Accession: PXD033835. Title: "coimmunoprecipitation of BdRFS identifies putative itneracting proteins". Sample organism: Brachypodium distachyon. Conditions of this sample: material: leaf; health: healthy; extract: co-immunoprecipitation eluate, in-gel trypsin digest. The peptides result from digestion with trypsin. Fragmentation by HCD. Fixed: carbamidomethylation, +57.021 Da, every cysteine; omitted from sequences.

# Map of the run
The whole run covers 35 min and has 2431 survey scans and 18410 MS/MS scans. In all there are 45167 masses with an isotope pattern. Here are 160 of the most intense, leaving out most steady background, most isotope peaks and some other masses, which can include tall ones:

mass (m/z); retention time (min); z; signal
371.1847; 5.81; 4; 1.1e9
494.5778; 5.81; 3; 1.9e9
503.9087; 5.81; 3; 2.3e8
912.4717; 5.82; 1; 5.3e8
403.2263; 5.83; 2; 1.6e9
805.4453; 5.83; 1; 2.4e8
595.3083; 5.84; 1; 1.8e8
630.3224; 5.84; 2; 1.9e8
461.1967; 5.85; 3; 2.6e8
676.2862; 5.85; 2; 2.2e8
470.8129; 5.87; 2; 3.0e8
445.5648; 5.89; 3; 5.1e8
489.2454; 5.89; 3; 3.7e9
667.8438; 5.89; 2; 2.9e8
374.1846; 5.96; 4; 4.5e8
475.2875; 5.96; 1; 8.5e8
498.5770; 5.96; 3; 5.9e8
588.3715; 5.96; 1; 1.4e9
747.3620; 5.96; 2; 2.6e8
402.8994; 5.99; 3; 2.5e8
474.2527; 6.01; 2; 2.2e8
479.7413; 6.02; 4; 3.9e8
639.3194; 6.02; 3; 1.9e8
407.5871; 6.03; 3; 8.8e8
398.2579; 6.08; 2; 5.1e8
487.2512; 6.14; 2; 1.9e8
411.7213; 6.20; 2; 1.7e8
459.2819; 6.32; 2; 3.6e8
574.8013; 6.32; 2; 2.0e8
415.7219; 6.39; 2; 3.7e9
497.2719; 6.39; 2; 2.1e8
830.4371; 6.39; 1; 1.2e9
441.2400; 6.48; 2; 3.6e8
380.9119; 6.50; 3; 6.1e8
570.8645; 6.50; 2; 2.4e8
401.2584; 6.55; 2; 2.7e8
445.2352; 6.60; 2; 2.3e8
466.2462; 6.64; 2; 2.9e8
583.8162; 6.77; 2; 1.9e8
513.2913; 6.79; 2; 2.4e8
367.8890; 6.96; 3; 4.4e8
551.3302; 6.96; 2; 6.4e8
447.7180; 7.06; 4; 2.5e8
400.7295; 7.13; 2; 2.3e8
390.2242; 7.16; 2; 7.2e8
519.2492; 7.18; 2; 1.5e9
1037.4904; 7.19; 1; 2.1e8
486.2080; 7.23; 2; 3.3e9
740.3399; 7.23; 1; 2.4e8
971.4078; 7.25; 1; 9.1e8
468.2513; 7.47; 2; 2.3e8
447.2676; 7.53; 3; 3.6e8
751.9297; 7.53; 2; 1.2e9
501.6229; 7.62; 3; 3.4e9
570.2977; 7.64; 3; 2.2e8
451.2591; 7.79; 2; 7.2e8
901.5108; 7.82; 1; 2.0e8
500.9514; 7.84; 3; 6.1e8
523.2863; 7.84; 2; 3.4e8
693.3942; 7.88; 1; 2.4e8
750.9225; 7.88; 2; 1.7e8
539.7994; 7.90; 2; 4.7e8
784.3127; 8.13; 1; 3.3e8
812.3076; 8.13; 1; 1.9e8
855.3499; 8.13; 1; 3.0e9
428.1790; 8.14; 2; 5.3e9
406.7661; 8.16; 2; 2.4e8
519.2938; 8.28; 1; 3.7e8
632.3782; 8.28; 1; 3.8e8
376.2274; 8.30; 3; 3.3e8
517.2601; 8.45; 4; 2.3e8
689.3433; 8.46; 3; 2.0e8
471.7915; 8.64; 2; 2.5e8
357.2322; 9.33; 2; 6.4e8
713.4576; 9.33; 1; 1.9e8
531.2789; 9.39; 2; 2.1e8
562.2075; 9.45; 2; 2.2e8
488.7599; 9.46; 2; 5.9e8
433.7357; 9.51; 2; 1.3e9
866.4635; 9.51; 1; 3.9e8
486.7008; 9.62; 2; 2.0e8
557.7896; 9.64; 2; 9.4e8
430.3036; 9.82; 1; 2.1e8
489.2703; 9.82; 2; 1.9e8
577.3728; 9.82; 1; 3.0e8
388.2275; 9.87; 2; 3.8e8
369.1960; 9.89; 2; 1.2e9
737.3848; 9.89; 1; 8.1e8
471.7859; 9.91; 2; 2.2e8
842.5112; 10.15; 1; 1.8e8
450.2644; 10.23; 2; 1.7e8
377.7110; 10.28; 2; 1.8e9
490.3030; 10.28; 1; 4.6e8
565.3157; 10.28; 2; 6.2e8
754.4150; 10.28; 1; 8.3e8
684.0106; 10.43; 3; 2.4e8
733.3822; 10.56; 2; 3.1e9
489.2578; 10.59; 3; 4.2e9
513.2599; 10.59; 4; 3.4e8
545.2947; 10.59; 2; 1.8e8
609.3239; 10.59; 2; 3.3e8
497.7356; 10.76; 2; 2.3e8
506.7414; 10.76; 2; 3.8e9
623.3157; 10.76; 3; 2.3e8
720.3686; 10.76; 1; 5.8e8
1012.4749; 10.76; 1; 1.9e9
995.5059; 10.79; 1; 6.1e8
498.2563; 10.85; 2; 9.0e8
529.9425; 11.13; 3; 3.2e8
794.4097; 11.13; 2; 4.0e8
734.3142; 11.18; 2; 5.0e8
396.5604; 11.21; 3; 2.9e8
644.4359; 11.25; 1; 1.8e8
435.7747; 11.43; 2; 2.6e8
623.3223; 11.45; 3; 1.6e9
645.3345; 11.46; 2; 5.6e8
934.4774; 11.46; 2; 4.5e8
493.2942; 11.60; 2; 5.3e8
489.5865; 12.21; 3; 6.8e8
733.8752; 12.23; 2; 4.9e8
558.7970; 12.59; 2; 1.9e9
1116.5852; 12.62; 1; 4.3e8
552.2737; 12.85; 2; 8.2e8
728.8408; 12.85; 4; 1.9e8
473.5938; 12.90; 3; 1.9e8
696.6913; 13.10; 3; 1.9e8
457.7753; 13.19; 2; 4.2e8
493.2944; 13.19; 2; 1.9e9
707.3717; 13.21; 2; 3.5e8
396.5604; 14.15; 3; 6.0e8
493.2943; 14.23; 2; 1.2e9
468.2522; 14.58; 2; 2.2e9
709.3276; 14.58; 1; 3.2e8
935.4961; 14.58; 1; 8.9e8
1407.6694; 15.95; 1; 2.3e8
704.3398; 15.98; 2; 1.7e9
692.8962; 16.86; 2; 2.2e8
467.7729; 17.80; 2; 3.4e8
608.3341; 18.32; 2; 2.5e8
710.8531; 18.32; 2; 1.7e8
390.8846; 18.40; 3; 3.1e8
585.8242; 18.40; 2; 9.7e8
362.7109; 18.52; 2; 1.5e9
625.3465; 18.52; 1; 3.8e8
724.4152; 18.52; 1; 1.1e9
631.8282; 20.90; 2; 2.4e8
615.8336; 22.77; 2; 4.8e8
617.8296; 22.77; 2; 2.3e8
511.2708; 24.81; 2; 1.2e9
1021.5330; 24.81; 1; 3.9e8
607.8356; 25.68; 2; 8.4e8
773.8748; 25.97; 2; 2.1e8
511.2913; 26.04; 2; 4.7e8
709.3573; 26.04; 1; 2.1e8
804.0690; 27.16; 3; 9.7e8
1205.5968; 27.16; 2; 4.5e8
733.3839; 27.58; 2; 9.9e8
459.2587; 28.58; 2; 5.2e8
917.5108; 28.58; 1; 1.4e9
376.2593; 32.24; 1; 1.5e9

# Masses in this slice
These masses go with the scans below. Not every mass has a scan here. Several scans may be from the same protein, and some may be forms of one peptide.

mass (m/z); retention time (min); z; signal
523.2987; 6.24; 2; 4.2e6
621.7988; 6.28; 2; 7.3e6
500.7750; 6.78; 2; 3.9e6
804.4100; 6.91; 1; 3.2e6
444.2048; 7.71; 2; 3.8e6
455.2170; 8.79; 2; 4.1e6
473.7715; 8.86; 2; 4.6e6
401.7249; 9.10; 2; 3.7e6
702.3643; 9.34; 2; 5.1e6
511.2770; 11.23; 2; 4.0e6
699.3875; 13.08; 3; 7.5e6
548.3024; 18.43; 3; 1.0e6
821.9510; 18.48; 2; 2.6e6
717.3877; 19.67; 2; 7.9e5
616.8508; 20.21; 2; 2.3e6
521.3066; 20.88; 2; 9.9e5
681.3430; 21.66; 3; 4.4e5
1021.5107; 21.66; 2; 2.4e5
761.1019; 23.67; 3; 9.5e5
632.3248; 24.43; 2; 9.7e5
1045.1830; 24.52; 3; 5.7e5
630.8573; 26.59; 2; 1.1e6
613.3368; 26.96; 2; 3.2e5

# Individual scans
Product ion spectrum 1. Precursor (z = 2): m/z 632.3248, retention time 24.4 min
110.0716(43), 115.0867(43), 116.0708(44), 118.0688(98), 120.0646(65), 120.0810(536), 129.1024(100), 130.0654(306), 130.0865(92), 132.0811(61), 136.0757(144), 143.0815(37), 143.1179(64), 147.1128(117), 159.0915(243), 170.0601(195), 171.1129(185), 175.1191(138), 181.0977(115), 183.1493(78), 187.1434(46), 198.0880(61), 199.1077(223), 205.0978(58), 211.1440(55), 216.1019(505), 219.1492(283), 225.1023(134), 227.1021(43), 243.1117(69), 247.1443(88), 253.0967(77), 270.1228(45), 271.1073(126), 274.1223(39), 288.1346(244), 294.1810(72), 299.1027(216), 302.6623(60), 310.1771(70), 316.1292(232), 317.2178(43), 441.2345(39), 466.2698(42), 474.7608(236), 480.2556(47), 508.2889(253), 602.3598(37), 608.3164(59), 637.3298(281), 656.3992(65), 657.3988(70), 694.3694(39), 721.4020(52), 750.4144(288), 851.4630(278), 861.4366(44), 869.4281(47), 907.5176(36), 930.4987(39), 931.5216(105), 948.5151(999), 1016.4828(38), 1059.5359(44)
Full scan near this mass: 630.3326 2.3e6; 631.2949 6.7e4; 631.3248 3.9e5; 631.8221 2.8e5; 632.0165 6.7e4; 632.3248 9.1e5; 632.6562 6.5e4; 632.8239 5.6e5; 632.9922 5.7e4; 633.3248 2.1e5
Proposed sequence: WEPTIEGYLR
Chance of being right: 0.99
From: heme oxygenase (biliverdin-producing) (LOC100841507, I1GXJ3)
Fragment annotation: 136.0757 [imm Y]; 159.0915 [imm W]; 175.1191 [y1]; 288.1346 [a2]; 316.1292 [b2]; 441.2345 [int(EPTI)]; 474.7608 [y8^2]; 508.2889 [y4]; 637.3298 [y5]; 750.4144 [y6]; 851.4630 [y7]; 930.4987 [y8-H2O]; 948.5151 [y8]

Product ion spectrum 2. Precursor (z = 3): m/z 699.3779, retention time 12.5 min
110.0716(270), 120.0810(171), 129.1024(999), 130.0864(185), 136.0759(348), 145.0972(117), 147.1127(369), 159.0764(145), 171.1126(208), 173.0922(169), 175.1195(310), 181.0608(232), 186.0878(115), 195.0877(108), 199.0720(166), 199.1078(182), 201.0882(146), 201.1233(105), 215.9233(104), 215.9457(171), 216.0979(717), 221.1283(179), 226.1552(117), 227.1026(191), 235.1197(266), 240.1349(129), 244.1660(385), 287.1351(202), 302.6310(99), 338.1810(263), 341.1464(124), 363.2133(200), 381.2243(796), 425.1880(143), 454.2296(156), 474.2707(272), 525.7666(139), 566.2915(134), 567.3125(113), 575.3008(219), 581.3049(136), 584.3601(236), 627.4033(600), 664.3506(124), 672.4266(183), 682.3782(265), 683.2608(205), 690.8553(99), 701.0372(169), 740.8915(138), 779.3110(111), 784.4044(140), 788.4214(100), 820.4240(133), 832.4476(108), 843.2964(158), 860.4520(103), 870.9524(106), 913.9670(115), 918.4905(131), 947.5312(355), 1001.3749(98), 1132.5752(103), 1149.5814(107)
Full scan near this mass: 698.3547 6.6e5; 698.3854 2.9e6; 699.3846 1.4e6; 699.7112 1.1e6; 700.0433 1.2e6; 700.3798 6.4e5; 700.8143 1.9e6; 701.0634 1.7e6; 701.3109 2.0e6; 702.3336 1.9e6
Proposed sequence: TPEQLHSEKVPENLIPHK
Chance of being right: 0.90
From: Glucose-6-phosphate isomerase (LOC100821500, I1HMC6)
Fragment annotation: 110.0716 [imm H]; 129.1024 [y1-H2O]; 130.0864 [y1-NH3]; 147.1127 [y1]; 171.1126 [a2]; 199.1078 [b2]; 338.1810 [int(LHS)]; 341.1464 [int(PEN)]; 363.2133 [y3-H2O]; 381.2243 [y3]; 454.2296 [int(PENL)]; 474.2707 [y8^2]; 525.7666 [b9^2]; 566.2915 [b10-H2O^2]; 567.3125 [int(PENLI)]; 575.3008 [b10^2]; 947.5312 [y8]; 1132.5752 [b10-NH3]; 1149.5814 [b10]

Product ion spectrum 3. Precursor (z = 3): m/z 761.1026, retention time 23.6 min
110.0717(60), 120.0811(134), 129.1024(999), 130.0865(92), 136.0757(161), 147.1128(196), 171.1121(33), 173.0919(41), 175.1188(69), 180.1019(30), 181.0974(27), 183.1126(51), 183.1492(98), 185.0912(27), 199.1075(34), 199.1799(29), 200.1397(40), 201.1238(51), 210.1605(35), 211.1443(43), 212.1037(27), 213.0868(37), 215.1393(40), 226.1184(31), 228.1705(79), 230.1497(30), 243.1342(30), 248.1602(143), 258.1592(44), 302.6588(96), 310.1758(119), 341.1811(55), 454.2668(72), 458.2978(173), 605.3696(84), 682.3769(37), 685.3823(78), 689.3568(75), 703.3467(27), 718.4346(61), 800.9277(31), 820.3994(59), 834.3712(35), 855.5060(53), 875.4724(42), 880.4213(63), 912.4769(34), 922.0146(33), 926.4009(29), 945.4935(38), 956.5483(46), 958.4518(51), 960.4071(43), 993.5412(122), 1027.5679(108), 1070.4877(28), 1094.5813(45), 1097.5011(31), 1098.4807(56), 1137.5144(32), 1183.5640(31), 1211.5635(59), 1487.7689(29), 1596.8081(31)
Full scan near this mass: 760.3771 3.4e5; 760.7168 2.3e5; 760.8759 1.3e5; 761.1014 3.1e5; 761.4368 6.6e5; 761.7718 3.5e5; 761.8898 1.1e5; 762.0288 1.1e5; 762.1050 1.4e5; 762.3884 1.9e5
Proposed sequence: KVPDKLLDETSVTHLFPITK
Chance of being right: 0.90
From: Proteasome subunit alpha type (LOC100835050, I1H910)
Fragment annotation: 110.0717 [imm H]; 120.0811 [imm F]; 129.1024 [y1-H2O]; 130.0865 [y1-NH3]; 147.1128 [y1]; 210.1605 [b2-H2O]; 211.1443 [b2-NH3]; 228.1705 [b2]; 230.1497 [y2-H2O]; 248.1602 [y2]; 341.1811 [int(PDK)]; 454.2668 [int(PDKL)]; 458.2978 [y4]; 605.3696 [y5]; 682.3769 [int(PDKLLD)]; 800.9277 [y14^2]; 855.5060 [y7]; 956.5483 [y8]; 1027.5679 [y18^2]; 1487.7689 [y13]

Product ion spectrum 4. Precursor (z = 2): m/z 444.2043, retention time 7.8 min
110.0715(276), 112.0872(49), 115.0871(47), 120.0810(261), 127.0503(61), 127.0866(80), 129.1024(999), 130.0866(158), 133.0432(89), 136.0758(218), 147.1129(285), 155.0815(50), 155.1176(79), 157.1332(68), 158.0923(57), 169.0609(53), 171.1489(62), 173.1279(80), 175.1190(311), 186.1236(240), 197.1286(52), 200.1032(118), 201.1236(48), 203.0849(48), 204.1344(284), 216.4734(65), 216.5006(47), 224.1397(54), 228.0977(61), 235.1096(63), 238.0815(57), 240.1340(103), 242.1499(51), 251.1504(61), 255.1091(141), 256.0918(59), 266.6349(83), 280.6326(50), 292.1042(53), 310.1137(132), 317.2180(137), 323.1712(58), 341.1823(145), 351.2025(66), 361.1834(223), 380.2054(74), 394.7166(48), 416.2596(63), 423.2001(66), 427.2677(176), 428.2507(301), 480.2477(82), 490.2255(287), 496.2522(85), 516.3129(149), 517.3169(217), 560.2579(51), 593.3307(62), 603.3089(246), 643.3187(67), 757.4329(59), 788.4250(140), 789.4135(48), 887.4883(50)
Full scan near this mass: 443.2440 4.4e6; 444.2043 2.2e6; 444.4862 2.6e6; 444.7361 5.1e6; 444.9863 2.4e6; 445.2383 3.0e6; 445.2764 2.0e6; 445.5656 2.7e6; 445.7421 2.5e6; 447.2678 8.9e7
Proposed sequence: GGEFGYTR isolated at M+1
Chance of being right: 0.60
Other possibilities: anything else (0.40)
From: Purple acid phosphatase (LOC100843391, I1H4B9), if the peptide is right
Fragment annotation: 112.0872 [imm R-NH3]; 120.0810 [imm F]; 136.0758 [imm Y]; 158.0923 [y1-NH3]; 175.1190 [y1]; 496.2522 [y4]; 643.3187 [y5]

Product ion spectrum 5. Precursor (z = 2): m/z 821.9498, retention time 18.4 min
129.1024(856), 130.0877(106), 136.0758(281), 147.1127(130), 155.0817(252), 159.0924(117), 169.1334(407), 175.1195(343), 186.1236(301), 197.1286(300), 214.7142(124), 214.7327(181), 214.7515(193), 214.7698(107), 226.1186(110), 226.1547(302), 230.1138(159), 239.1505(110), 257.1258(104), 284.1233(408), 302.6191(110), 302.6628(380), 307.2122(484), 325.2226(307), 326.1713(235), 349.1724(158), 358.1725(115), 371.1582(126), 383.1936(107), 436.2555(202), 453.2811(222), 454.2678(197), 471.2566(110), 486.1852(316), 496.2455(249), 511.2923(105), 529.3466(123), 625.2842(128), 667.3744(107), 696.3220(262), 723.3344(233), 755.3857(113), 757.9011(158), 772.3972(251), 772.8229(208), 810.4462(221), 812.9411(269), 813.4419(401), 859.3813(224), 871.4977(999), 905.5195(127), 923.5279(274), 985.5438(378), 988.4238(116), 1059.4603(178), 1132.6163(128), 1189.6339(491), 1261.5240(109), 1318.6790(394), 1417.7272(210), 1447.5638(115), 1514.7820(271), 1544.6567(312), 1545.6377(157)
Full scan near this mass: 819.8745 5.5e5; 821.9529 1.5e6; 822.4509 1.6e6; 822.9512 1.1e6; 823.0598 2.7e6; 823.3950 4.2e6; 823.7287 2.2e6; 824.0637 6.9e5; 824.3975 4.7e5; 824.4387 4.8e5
Proposed sequence: KPVEGFNPSSAGLLAR
Chance of being right: 0.99
From: Glucose-6-phosphate isomerase (LOC100821500, I1HMC6)
Fragment annotation: 169.1334 [int(PV-CO)]; 175.1195 [y1]; 197.1286 [int(PV)]; 226.1547 [b2]; 307.2122 [b3-H2O]; 325.2226 [b3]; 326.1713 [int(PVE)]; 383.1936 [int(PVEG)]; 436.2555 [y9^2]; 454.2678 [b4]; 511.2923 [b5]; 529.3466 [y5]; 755.3857 [b7-NH3]; 757.9011 [y15^2]; 772.3972 [b7]; 812.9411 [parent-H2O^2]; 813.4419 [parent-NH3^2]; 871.4977 [y9]; 985.5438 [y10]; 1132.6163 [y11]; 1189.6339 [y12]; 1318.6790 [y13]; 1417.7272 [y14]; 1514.7820 [y15]

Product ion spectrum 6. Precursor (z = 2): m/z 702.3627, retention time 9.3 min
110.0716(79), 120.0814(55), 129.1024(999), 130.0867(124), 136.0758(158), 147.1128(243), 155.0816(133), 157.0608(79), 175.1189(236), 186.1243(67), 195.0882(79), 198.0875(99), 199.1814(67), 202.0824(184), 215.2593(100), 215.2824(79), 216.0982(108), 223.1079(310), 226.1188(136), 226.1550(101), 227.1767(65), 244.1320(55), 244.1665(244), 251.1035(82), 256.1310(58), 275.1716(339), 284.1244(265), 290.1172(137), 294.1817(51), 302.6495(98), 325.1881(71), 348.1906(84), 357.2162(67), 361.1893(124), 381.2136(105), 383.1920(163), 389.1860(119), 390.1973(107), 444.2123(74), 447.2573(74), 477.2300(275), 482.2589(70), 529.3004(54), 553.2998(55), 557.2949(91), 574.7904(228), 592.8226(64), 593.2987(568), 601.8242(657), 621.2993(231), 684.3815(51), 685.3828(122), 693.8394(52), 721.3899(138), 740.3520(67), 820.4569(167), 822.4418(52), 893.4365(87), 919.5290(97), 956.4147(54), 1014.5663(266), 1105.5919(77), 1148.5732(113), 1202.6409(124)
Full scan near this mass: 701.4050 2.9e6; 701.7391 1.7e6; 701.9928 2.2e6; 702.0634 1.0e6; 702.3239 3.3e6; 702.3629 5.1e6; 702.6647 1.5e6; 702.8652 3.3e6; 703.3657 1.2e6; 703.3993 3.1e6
Proposed sequence: SNPGEVVKPDSFK
Chance of being right: 0.99
From: Uncharacterized protein (LOC100822367, I1GMH2)
Fragment annotation: 120.0814 [imm F]; 129.1024 [y1-H2O]; 130.0867 [y1-NH3]; 147.1128 [y1]; 202.0824 [b2]; 284.1244 [int(PGE)]; 294.1817 [y2]; 381.2136 [y3]; 383.1920 [int(PGEV)]; 482.2589 [int(PGEVV)]; 553.2998 [y10^2]; 592.8226 [y11-H2O^2]; 593.2987 [y5]; 601.8242 [y11^2]; 721.3899 [y6]; 820.4569 [y7]; 919.5290 [y8]; 1105.5919 [y10]; 1202.6409 [y11]

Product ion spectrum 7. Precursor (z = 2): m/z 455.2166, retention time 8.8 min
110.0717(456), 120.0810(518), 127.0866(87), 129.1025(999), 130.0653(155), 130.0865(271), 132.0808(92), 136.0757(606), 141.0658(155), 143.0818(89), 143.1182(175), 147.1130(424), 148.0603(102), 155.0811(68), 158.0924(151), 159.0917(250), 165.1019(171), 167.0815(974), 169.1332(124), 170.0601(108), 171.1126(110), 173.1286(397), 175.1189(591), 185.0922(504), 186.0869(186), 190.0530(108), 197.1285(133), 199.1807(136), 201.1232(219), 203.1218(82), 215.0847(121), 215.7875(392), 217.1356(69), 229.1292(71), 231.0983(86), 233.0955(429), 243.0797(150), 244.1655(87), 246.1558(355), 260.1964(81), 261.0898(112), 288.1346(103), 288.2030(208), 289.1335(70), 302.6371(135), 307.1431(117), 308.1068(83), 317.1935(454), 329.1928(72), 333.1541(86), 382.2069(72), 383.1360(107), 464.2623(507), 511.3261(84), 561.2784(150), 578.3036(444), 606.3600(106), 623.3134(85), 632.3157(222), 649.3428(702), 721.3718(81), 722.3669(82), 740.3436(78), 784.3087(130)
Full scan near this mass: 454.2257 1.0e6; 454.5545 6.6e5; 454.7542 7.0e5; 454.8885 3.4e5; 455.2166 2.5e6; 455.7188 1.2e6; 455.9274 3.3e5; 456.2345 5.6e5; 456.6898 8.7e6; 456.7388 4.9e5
Proposed sequence: EMANFAAR
Chance of being right: 0.99
From: Adenylosuccinate lyase (LOC100825138, I1H648)
Fragment annotation: 120.0810 [imm F]; 158.0924 [y1-NH3]; 175.1189 [y1]; 229.1292 [y2-NH3]; 233.0955 [a2]; 243.0797 [b2-H2O]; 246.1558 [y2]; 261.0898 [b2]; 317.1935 [y3]; 333.1541 [int(ANF)]; 464.2623 [y4]; 561.2784 [y5-NH3]; 578.3036 [y5]; 632.3157 [y6-NH3]; 649.3428 [y6]

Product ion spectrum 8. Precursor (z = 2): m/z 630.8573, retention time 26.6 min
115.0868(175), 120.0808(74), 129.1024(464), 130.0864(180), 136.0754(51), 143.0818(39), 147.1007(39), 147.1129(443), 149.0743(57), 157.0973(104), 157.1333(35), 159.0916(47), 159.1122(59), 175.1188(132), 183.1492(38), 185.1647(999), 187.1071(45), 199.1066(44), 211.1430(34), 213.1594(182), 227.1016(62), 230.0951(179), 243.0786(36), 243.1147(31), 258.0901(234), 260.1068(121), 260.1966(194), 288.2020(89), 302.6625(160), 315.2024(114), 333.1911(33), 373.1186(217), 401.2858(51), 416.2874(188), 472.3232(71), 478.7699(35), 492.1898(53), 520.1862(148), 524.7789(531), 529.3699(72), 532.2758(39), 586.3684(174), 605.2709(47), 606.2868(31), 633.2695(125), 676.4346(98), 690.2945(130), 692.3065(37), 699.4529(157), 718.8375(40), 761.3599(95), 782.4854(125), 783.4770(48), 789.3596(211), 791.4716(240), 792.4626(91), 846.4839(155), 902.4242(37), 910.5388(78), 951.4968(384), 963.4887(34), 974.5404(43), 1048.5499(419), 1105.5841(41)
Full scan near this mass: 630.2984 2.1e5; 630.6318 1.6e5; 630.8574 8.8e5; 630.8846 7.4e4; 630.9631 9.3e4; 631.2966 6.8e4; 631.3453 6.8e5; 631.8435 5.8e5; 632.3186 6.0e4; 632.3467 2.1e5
Proposed sequence: VIPCDFIGVIK
Chance of being right: 0.99
From: Glucose-6-phosphate isomerase (LOC100821500, I1HMC6)
Fragment annotation: 120.0808 [imm F]; 129.1024 [y1-H2O]; 130.0864 [y1-NH3]; 147.1129 [y1]; 183.1492 [int(IP-CO)]; 185.1647 [a2]; 211.1430 [int(IP)]; 213.1594 [b2]; 230.0951 [int(PC-CO)]; 258.0901 [int(PC)]; 260.1966 [y2]; 373.1186 [int(PCD)]; 416.2874 [y4]; 520.1862 [int(PCDF)]; 524.7789 [y9^2]; 529.3699 [y5]; 633.2695 [int(PCDFI)]; 676.4346 [y6]; 690.2945 [int(PCDFIG)]; 791.4716 [y7]; 951.4968 [y8]; 1048.5499 [y9]
Probably mixed in: GVMQM(ox)LNAIIR (2+, m/z 631.35): 157.0973 [b2]; 175.1188 [y1]; 288.2020 [y2]; 401.2858 [y3]; 472.3232 [y4]; 586.3684 [y5]; 699.4529 [y6]; 846.4839 [y7]; 974.5404 [y8]; 1105.5841 [y9]

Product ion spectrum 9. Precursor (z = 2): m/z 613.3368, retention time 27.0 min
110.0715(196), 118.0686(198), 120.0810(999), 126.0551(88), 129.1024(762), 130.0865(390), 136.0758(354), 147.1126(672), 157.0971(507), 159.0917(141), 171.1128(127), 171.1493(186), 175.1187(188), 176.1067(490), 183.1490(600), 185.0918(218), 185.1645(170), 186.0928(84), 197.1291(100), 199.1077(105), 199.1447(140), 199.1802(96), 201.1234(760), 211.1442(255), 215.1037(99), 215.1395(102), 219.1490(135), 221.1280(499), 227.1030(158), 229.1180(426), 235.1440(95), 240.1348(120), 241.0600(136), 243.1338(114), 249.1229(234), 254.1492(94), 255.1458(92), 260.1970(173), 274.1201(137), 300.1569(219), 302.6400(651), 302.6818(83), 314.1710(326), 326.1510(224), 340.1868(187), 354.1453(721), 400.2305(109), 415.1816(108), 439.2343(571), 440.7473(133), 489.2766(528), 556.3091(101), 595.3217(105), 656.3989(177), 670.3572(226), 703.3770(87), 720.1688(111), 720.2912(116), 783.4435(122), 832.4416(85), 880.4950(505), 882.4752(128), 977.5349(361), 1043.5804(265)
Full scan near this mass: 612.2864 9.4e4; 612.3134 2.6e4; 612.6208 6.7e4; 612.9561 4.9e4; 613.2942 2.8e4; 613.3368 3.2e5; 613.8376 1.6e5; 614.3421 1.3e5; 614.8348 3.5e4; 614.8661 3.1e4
Proposed sequence: FTPPLFTFQK
Chance of being right: 0.99
From: DNA-directed RNA polymerase subunit alpha (rpoA, A0A0Q3H5L1)
Fragment annotation: 120.0810 [imm F]; 129.1024 [y1-H2O]; 130.0865 [y1-NH3]; 147.1126 [y1]; 221.1280 [a2]; 249.1229 [b2]; 440.7473 [y7^2]; 489.2766 [y8^2]; 556.3091 [b5]; 670.3572 [y5]; 703.3770 [b6]; 783.4435 [y6]; 880.4950 [y7]; 977.5349 [y8]

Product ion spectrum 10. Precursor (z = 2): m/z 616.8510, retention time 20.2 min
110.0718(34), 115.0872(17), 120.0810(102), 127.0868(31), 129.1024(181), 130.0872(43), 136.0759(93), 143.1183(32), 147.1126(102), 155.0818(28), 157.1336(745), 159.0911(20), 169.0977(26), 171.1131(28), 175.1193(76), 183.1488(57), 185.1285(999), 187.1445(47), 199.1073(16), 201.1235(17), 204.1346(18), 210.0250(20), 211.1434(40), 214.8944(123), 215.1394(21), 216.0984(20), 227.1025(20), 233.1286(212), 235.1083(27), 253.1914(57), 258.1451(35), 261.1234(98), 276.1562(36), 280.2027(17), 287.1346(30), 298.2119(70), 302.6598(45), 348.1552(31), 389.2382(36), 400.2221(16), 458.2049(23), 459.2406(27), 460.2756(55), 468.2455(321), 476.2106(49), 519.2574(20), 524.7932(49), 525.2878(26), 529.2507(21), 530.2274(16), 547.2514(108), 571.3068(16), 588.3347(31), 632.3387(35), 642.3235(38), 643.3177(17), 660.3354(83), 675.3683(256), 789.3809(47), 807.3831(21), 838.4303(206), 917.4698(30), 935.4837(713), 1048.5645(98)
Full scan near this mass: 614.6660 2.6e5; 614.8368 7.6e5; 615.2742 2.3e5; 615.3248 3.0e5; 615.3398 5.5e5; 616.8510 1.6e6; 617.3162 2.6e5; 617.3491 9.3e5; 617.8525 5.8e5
Proposed sequence: AILPYSQALEK
Chance of being right: 0.99
From: Glucose-6-phosphate isomerase (LOC100821500, I1HMC6)
Fragment annotation: 129.1024 [y1-H2O]; 130.0872 [y1-NH3]; 136.0759 [imm Y]; 147.1126 [y1]; 157.1336 [a2]; 183.1488 [int(LP-CO)]; 185.1285 [b2]; 211.1434 [int(LP)]; 216.0984 [int(SQ)]; 233.1286 [int(PY-CO)]; 258.1451 [y2-H2O]; 261.1234 [int(PY)]; 276.1562 [y2]; 280.2027 [b3-H2O]; 287.1346 [int(SQA)]; 298.2119 [b3]; 348.1552 [int(PYS)]; 389.2382 [y3]; 400.2221 [int(SQAL)]; 459.2406 [y8-H2O^2]; 460.2756 [y4]; 468.2455 [y8^2]; 476.2106 [int(PYSQ)]; 524.7932 [y9^2]; 547.2514 [int(PYSQA)]; 571.3068 [y5-NH3]; 588.3347 [y5]; 660.3354 [int(PYSQAL)]; 675.3683 [y6]; 838.4303 [y7]; 917.4698 [y8-H2O]; 935.4837 [y8]; 1048.5645 [y9]

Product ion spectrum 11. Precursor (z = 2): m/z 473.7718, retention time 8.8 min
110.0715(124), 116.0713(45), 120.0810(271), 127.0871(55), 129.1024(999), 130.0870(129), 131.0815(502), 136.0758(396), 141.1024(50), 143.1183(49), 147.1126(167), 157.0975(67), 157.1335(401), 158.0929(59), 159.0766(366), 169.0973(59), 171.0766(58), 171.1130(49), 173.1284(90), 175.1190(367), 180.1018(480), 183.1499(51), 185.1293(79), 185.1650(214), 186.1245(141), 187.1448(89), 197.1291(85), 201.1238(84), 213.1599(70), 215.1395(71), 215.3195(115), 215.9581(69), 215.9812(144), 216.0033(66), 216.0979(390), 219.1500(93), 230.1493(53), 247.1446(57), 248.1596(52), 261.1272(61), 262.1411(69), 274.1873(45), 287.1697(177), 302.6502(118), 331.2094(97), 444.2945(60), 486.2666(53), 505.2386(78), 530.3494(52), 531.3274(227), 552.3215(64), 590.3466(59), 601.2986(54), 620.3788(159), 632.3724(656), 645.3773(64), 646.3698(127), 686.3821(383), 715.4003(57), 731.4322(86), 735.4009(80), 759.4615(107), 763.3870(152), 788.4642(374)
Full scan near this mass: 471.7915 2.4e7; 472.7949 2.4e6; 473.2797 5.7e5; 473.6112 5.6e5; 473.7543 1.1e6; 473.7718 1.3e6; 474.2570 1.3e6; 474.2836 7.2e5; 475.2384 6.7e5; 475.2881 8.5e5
Proposed sequence: SAGVTSIGVR
Chance of being right: 0.99
From: Proteasome subunit alpha type (LOC100835050, I1H910)
Fragment annotation: 131.0815 [a2]; 158.0929 [y1-NH3]; 159.0766 [b2]; 175.1190 [y1]; 216.0979 [b3]; 274.1873 [y2]; 331.2094 [y3]; 444.2945 [y4]; 531.3274 [y5]; 632.3724 [y6]; 788.4642 [y8]

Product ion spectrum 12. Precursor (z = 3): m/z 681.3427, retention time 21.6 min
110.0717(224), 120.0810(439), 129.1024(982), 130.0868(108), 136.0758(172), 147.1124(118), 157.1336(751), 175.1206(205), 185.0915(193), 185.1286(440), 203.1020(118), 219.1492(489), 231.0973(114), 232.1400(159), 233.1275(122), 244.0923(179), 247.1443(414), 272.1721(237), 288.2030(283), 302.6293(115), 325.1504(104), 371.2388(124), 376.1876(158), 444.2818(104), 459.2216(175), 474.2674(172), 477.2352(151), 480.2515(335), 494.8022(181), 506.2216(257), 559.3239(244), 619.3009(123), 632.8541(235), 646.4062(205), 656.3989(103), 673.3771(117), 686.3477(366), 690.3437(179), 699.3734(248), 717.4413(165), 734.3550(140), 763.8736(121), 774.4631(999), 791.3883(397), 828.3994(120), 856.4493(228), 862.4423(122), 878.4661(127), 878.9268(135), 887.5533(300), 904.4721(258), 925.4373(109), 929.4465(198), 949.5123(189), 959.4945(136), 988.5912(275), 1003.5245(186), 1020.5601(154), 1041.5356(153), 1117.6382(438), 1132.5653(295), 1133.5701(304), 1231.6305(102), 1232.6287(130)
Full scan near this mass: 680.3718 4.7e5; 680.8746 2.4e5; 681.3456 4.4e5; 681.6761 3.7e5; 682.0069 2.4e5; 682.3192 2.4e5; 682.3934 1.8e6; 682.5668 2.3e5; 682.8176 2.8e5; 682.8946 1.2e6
Proposed sequence: ALTTEEIDQHLTAISERD
Chance of being right: 0.99
From: Proteasome subunit alpha type (LOC100835050, I1H910)
Fragment annotation: 110.0717 [imm H]; 157.1336 [a2]; 185.1286 [b2]; 506.2216 [y4]; 619.3009 [y5]; 690.3437 [y6]; 763.8736 [y13^2]; 791.3883 [y7]; 828.3994 [y14^2]; 878.9268 [y15^2]; 904.4721 [y8]; 929.4465 [y16^2]; 1041.5356 [y9]

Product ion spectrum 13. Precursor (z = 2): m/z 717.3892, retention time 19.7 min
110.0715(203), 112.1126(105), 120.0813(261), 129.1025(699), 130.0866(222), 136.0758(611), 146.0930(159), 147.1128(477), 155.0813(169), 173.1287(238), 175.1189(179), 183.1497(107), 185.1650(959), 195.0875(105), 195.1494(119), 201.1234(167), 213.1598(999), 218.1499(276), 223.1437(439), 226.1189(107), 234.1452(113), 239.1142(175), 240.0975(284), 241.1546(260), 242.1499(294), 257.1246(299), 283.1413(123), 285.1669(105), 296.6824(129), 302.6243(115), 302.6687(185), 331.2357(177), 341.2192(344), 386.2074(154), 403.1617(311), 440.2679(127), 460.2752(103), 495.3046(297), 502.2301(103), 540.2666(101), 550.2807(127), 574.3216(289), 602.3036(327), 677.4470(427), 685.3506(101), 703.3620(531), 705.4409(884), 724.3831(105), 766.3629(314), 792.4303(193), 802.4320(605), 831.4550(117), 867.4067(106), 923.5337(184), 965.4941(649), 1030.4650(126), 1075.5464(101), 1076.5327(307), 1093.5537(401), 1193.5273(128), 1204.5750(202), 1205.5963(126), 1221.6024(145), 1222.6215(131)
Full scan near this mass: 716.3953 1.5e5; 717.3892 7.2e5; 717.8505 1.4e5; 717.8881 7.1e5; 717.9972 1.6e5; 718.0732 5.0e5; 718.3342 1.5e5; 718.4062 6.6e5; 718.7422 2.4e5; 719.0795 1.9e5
Proposed sequence: VLQQYVENELAK
Chance of being right: 0.99
From: Clp R domain-containing protein (LOC100834255, I1GQS6)
Fragment annotation: 129.1025 [y1-H2O]; 130.0866 [y1-NH3]; 136.0758 [imm Y]; 147.1128 [y1]; 185.1650 [a2]; 195.1494 [b2-H2O]; 201.1234 [y2-NH3]; 213.1598 [b2]; 218.1499 [y2]; 242.1499 [int(LQ)]; 257.1246 [int(QQ)]; 331.2357 [y3]; 341.2192 [b3]; 460.2752 [y4]; 574.3216 [y5]; 602.3036 [y10-H2O^2]; 685.3506 [y6-H2O]; 703.3620 [y6]; 802.4320 [y7]; 965.4941 [y8]; 1075.5464 [y9-H2O]; 1076.5327 [y9-NH3]; 1093.5537 [y9]; 1204.5750 [y10-NH3]; 1221.6024 [y10]

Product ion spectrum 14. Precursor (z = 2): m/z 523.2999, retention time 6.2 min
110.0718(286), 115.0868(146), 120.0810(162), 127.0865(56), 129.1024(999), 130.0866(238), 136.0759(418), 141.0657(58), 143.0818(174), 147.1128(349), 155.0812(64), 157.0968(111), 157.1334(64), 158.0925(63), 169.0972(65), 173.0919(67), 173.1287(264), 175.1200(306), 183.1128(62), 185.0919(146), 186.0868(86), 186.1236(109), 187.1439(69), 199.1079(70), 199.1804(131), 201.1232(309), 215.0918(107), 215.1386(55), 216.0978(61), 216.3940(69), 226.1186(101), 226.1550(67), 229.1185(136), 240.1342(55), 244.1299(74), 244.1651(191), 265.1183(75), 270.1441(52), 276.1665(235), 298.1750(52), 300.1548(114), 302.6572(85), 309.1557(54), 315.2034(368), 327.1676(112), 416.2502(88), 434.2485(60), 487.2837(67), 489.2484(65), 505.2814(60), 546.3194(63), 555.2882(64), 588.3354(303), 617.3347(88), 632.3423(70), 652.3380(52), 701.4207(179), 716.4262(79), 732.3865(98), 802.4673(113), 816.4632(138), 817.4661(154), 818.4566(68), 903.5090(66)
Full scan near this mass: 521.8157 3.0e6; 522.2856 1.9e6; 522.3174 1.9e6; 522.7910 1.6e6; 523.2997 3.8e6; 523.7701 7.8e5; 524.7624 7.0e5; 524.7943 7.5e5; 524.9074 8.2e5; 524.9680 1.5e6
Proposed sequence: AATTLTATPAK
Chance of being right: 0.99
From: Purple acid phosphatase (LOC100843391, I1H4B9)
Fragment annotation: 115.0868 [a2]; 129.1024 [y1-H2O]; 130.0866 [y1-NH3]; 143.0818 [b2]; 147.1128 [y1]; 201.1232 [y2-NH3]; 226.1186 [b3-H2O]; 244.1299 [b3]; 270.1441 [int(ATP)]; 298.1750 [y3-NH3]; 315.2034 [y3]; 327.1676 [b4-H2O]; 416.2502 [y4]; 487.2837 [y5]; 588.3354 [y6]; 701.4207 [y7]; 802.4673 [y8]; 903.5090 [y9]

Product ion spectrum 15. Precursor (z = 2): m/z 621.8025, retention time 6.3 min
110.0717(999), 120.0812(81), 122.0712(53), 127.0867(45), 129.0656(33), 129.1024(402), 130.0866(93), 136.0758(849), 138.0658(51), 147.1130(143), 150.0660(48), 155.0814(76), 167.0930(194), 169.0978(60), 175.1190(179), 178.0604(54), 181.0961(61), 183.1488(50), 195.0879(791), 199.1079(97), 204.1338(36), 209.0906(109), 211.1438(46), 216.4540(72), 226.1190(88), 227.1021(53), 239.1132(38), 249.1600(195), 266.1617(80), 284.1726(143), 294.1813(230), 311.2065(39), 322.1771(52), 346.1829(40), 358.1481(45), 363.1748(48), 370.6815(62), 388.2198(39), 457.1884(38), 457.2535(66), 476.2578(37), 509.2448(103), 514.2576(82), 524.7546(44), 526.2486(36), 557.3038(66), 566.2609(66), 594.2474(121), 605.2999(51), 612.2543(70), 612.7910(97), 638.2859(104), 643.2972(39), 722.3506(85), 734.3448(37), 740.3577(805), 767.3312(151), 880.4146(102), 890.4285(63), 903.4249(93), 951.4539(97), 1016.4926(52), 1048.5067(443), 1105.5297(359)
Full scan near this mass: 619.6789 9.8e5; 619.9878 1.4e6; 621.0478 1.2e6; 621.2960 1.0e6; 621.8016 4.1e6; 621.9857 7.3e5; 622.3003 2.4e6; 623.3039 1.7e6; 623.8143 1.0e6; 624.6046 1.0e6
Proposed sequence: HGPALEEYGGGR
Chance of being right: 0.99
From: Cyclase family protein (LOC100838908, I1HY29)
Fragment annotation: 110.0717 [imm H]; 127.0867 [int(GP-CO)]; 136.0758 [imm Y]; 155.0814 [int(GP)]; 167.0930 [a2]; 169.0978 [int(PA)]; 175.1190 [y1]; 195.0879 [b2]; 226.1190 [int(GPA)]; 346.1829 [y4]; 363.1748 [b4]; 476.2578 [b5]; 509.2448 [y5]; 524.7546 [y10^2]; 605.2999 [b6]; 612.7910 [parent-H2O^2]; 638.2859 [y6]; 734.3448 [b7]; 767.3312 [y7]; 880.4146 [y8]; 951.4539 [y9]; 1048.5067 [y10]; 1105.5297 [y11]

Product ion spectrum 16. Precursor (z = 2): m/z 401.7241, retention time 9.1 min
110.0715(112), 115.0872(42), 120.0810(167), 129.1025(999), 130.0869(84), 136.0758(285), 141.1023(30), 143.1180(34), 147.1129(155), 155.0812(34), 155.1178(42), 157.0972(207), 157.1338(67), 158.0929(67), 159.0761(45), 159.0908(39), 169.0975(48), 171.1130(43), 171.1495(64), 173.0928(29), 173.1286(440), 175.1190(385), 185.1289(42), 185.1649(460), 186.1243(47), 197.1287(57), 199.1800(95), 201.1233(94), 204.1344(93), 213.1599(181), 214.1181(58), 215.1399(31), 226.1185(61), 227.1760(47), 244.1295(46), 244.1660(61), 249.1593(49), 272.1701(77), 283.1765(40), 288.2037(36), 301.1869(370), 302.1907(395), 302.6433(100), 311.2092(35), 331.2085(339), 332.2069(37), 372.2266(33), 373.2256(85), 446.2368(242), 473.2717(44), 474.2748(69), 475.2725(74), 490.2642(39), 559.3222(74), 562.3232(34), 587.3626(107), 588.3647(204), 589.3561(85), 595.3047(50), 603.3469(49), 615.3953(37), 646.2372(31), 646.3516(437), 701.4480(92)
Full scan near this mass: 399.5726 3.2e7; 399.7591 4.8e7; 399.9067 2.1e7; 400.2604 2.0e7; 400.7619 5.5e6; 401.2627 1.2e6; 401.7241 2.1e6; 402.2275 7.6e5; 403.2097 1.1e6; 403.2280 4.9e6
Proposed sequence: GVSIDGVR
Chance of being right: 0.75
Other possibilities: anything else (0.25)
From: Glucose-6-phosphate isomerase (LOC100821500, I1HMC6), if the peptide is right
Fragment annotation: 129.1025 [a2]; 157.0972 [b2]; 158.0929 [y1-NH3]; 175.1190 [y1]; 226.1185 [b3-H2O]; 244.1295 [b3]; 331.2085 [y3]; 446.2368 [y4]; 559.3222 [y5]; 646.3516 [y6]

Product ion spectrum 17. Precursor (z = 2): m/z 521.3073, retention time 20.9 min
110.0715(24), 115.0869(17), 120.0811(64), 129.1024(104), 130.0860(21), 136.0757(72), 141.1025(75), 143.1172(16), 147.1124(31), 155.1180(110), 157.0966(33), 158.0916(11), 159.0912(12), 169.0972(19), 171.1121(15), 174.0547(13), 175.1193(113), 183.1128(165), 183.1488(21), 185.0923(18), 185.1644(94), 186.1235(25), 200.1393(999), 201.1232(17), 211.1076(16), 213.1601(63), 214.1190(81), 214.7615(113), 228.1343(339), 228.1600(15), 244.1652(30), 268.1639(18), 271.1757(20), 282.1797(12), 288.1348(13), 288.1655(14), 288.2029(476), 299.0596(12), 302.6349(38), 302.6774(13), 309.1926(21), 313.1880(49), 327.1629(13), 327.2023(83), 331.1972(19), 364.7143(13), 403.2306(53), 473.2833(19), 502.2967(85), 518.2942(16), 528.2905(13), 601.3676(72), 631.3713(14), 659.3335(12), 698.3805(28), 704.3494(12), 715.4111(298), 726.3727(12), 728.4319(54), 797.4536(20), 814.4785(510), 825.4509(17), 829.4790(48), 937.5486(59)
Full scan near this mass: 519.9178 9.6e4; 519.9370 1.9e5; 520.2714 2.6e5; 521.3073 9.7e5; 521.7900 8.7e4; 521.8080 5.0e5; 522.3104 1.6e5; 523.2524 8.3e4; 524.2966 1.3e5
Proposed sequence: NIVNVVDLR
Chance of being right: 0.99
From: Adenylosuccinate lyase (LOC100825138, I1H648)
Fragment annotation: 158.0916 [y1-NH3]; 175.1193 [y1]; 185.1644 [int(IV-CO)]; 186.1235 [int(VN-CO)]; 200.1393 [a2]; 211.1076 [b2-NH3]; 213.1601 [int(IV)]; 214.1190 [int(VN)]; 228.1343 [b2]; 271.1757 [y2-NH3]; 288.2029 [y2]; 309.1926 [b3-H2O]; 313.1880 [int(VNV)]; 327.2023 [b3]; 403.2306 [y3]; 502.2967 [y4]; 601.3676 [y5]; 698.3805 [y6-NH3]; 715.4111 [y6]; 797.4536 [y7-NH3]; 814.4785 [y7]

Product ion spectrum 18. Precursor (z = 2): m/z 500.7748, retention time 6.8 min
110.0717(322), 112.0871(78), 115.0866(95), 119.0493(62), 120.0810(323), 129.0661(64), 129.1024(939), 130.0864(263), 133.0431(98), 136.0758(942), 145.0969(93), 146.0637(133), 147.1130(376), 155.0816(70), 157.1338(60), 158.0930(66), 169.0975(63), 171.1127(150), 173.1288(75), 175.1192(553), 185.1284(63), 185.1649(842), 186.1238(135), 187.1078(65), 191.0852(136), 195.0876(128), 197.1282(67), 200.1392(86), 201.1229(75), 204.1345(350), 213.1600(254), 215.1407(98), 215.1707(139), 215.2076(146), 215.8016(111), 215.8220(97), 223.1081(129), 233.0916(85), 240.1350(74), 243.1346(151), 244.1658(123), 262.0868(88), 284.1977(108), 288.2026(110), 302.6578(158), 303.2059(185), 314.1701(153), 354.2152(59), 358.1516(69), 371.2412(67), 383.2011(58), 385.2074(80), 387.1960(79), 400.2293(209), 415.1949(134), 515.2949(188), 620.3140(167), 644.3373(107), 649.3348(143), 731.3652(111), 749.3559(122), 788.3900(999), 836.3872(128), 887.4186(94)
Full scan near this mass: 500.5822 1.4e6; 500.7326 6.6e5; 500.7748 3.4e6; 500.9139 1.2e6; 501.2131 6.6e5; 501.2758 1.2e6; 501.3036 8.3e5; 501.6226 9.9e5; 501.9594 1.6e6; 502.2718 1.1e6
Proposed sequence: LVGSEGSPVR
Chance of being right: 0.99
From: Cyclase family protein (LOC100838908, I1HY29)
Fragment annotation: 112.0871 [imm R-NH3]; 158.0930 [y1-NH3]; 175.1192 [y1]; 185.1649 [a2]; 213.1600 [b2]; 354.2152 [y3-NH3]; 371.2412 [y3]; 515.2949 [y5]; 644.3373 [y6]; 731.3652 [y7]; 788.3900 [y8]

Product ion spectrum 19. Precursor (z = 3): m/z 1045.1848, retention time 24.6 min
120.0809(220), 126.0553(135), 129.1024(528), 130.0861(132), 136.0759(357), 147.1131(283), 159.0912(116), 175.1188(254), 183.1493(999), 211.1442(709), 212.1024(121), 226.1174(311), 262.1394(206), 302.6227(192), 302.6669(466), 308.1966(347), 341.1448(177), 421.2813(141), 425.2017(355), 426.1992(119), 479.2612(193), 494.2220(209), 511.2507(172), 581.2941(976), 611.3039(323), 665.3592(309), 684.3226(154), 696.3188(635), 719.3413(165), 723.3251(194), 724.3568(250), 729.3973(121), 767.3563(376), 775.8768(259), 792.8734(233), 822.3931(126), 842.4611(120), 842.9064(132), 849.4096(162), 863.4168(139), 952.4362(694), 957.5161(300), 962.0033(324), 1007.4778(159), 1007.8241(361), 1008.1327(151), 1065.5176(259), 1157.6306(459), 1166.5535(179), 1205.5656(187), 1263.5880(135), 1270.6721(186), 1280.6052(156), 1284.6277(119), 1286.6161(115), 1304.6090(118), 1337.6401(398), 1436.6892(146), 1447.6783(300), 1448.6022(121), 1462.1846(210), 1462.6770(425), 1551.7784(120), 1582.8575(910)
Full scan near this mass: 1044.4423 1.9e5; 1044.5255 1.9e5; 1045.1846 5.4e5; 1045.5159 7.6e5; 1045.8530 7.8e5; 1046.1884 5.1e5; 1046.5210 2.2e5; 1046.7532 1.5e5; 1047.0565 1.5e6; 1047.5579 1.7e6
Proposed sequence: no confident match

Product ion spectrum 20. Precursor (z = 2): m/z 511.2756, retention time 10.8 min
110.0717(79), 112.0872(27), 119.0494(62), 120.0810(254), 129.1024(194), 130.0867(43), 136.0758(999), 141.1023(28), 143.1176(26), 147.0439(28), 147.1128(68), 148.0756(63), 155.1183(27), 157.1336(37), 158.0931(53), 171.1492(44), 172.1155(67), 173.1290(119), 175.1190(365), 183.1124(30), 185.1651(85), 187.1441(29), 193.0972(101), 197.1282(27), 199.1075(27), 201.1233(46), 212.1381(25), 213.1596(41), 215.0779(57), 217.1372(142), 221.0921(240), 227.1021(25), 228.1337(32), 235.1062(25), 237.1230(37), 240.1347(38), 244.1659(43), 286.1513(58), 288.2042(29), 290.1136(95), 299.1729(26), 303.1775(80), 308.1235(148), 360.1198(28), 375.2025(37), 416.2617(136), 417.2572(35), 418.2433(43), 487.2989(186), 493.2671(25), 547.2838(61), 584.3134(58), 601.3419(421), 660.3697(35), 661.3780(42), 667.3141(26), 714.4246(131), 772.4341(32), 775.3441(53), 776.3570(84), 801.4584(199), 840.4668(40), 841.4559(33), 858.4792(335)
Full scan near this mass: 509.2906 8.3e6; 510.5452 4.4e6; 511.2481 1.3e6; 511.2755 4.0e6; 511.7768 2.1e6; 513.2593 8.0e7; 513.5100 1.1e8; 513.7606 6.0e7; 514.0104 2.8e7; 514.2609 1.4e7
Proposed sequence: YGSLNALQR
Chance of being right: 0.99
From: Clp R domain-containing protein (LOC100834255, I1GQS6)
Fragment annotation: 112.0872 [imm R-NH3]; 136.0758 [imm Y]; 158.0931 [y1-NH3]; 173.1290 [int(SL-CO)]; 175.1190 [y1]; 183.1124 [int(SL-H2O)]; 193.0972 [a2]; 201.1233 [int(SL)]; 221.0921 [b2]; 228.1337 [int(LN)]; 286.1513 [y2-NH3]; 290.1136 [b3-H2O]; 299.1729 [int(LNA)]; 303.1775 [y2]; 308.1235 [b3]; 416.2617 [y3]; 487.2989 [y4]; 584.3134 [y5-NH3]; 601.3419 [y5]; 714.4246 [y6]; 801.4584 [y7]; 840.4668 [y8-H2O]; 841.4559 [y8-NH3]; 858.4792 [y8]

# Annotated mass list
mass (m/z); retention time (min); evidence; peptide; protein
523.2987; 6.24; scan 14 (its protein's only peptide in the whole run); AATTLTATPAK; Purple acid phosphatase (I1H4B9) (rests on one peptide)
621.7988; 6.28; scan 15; HGPALEEYGGGR; Cyclase family protein (I1HY29)
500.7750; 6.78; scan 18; LVGSEGSPVR; Cyclase family protein (I1HY29)
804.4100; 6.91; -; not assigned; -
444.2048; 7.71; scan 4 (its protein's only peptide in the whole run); GGEFGYTR isolated at M+1 (uncertain); Purple acid phosphatase (I1H4B9), if the peptide is right (rests on one peptide)
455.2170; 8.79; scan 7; EMANFAAR; Adenylosuccinate lyase (I1H648)
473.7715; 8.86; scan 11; SAGVTSIGVR; Proteasome subunit alpha type (I1H910)
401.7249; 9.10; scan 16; GVSIDGVR (uncertain); Glucose-6-phosphate isomerase (I1HMC6), if the peptide is right
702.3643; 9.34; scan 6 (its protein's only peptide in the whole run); SNPGEVVKPDSFK; Uncharacterized protein (I1GMH2) (rests on one peptide)
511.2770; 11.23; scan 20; YGSLNALQR; Clp R domain-containing protein (I1GQS6)
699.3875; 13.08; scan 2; TPEQLHSEKVPENLIPHK; Glucose-6-phosphate isomerase (I1HMC6)
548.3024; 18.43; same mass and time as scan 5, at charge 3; KPVEGFNPSSAGLLAR; Glucose-6-phosphate isomerase (I1HMC6)
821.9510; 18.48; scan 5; KPVEGFNPSSAGLLAR; Glucose-6-phosphate isomerase (I1HMC6)
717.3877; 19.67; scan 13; VLQQYVENELAK; Clp R domain-containing protein (I1GQS6)
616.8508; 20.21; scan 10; AILPYSQALEK; Glucose-6-phosphate isomerase (I1HMC6)
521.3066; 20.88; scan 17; NIVNVVDLR; Adenylosuccinate lyase (I1H648)
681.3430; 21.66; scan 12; ALTTEEIDQHLTAISERD; Proteasome subunit alpha type (I1H910)
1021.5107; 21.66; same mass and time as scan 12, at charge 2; ALTTEEIDQHLTAISERD; Proteasome subunit alpha type (I1H910)
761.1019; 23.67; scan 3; KVPDKLLDETSVTHLFPITK; Proteasome subunit alpha type (I1H910)
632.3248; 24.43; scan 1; WEPTIEGYLR; heme oxygenase (biliverdin-producing) (I1GXJ3)
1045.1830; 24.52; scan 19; not assigned; -
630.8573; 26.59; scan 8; VIPCDFIGVIK; Glucose-6-phosphate isomerase (I1HMC6)
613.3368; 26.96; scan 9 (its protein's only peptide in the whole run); FTPPLFTFQK; rpoA (rests on one peptide)

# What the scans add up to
- Scans 2, 5, 8 and 10: 4 peptides of Glucose-6-phosphate isomerase (LOC100821500, I1HMC6). These scans cover residues 339-349, 402-412, 446-463 and 534-549 of its 567 residues. Scan 16 may belong here too.
- Scans 3, 11 and 12: 3 peptides of Proteasome subunit alpha type (LOC100835050, I1H910). These scans cover residues 34-43, 55-74 and 229-246 of its 246 residues.
- Scans 7 and 17: 2 peptides of Adenylosuccinate lyase (LOC100825138, I1H648). These scans cover residues 250-257 and 521-529 of its 535 residues.
- Scans 13 and 20: 2 peptides of Clp R domain-containing protein (LOC100834255, I1GQS6). These scans cover residues 578-586 and 904-915 of its 970 residues.
- Scans 15 and 18: 2 peptides of Cyclase family protein (LOC100838908, I1HY29). These scans cover residues 58-69 and 270-279 of its 284 residues.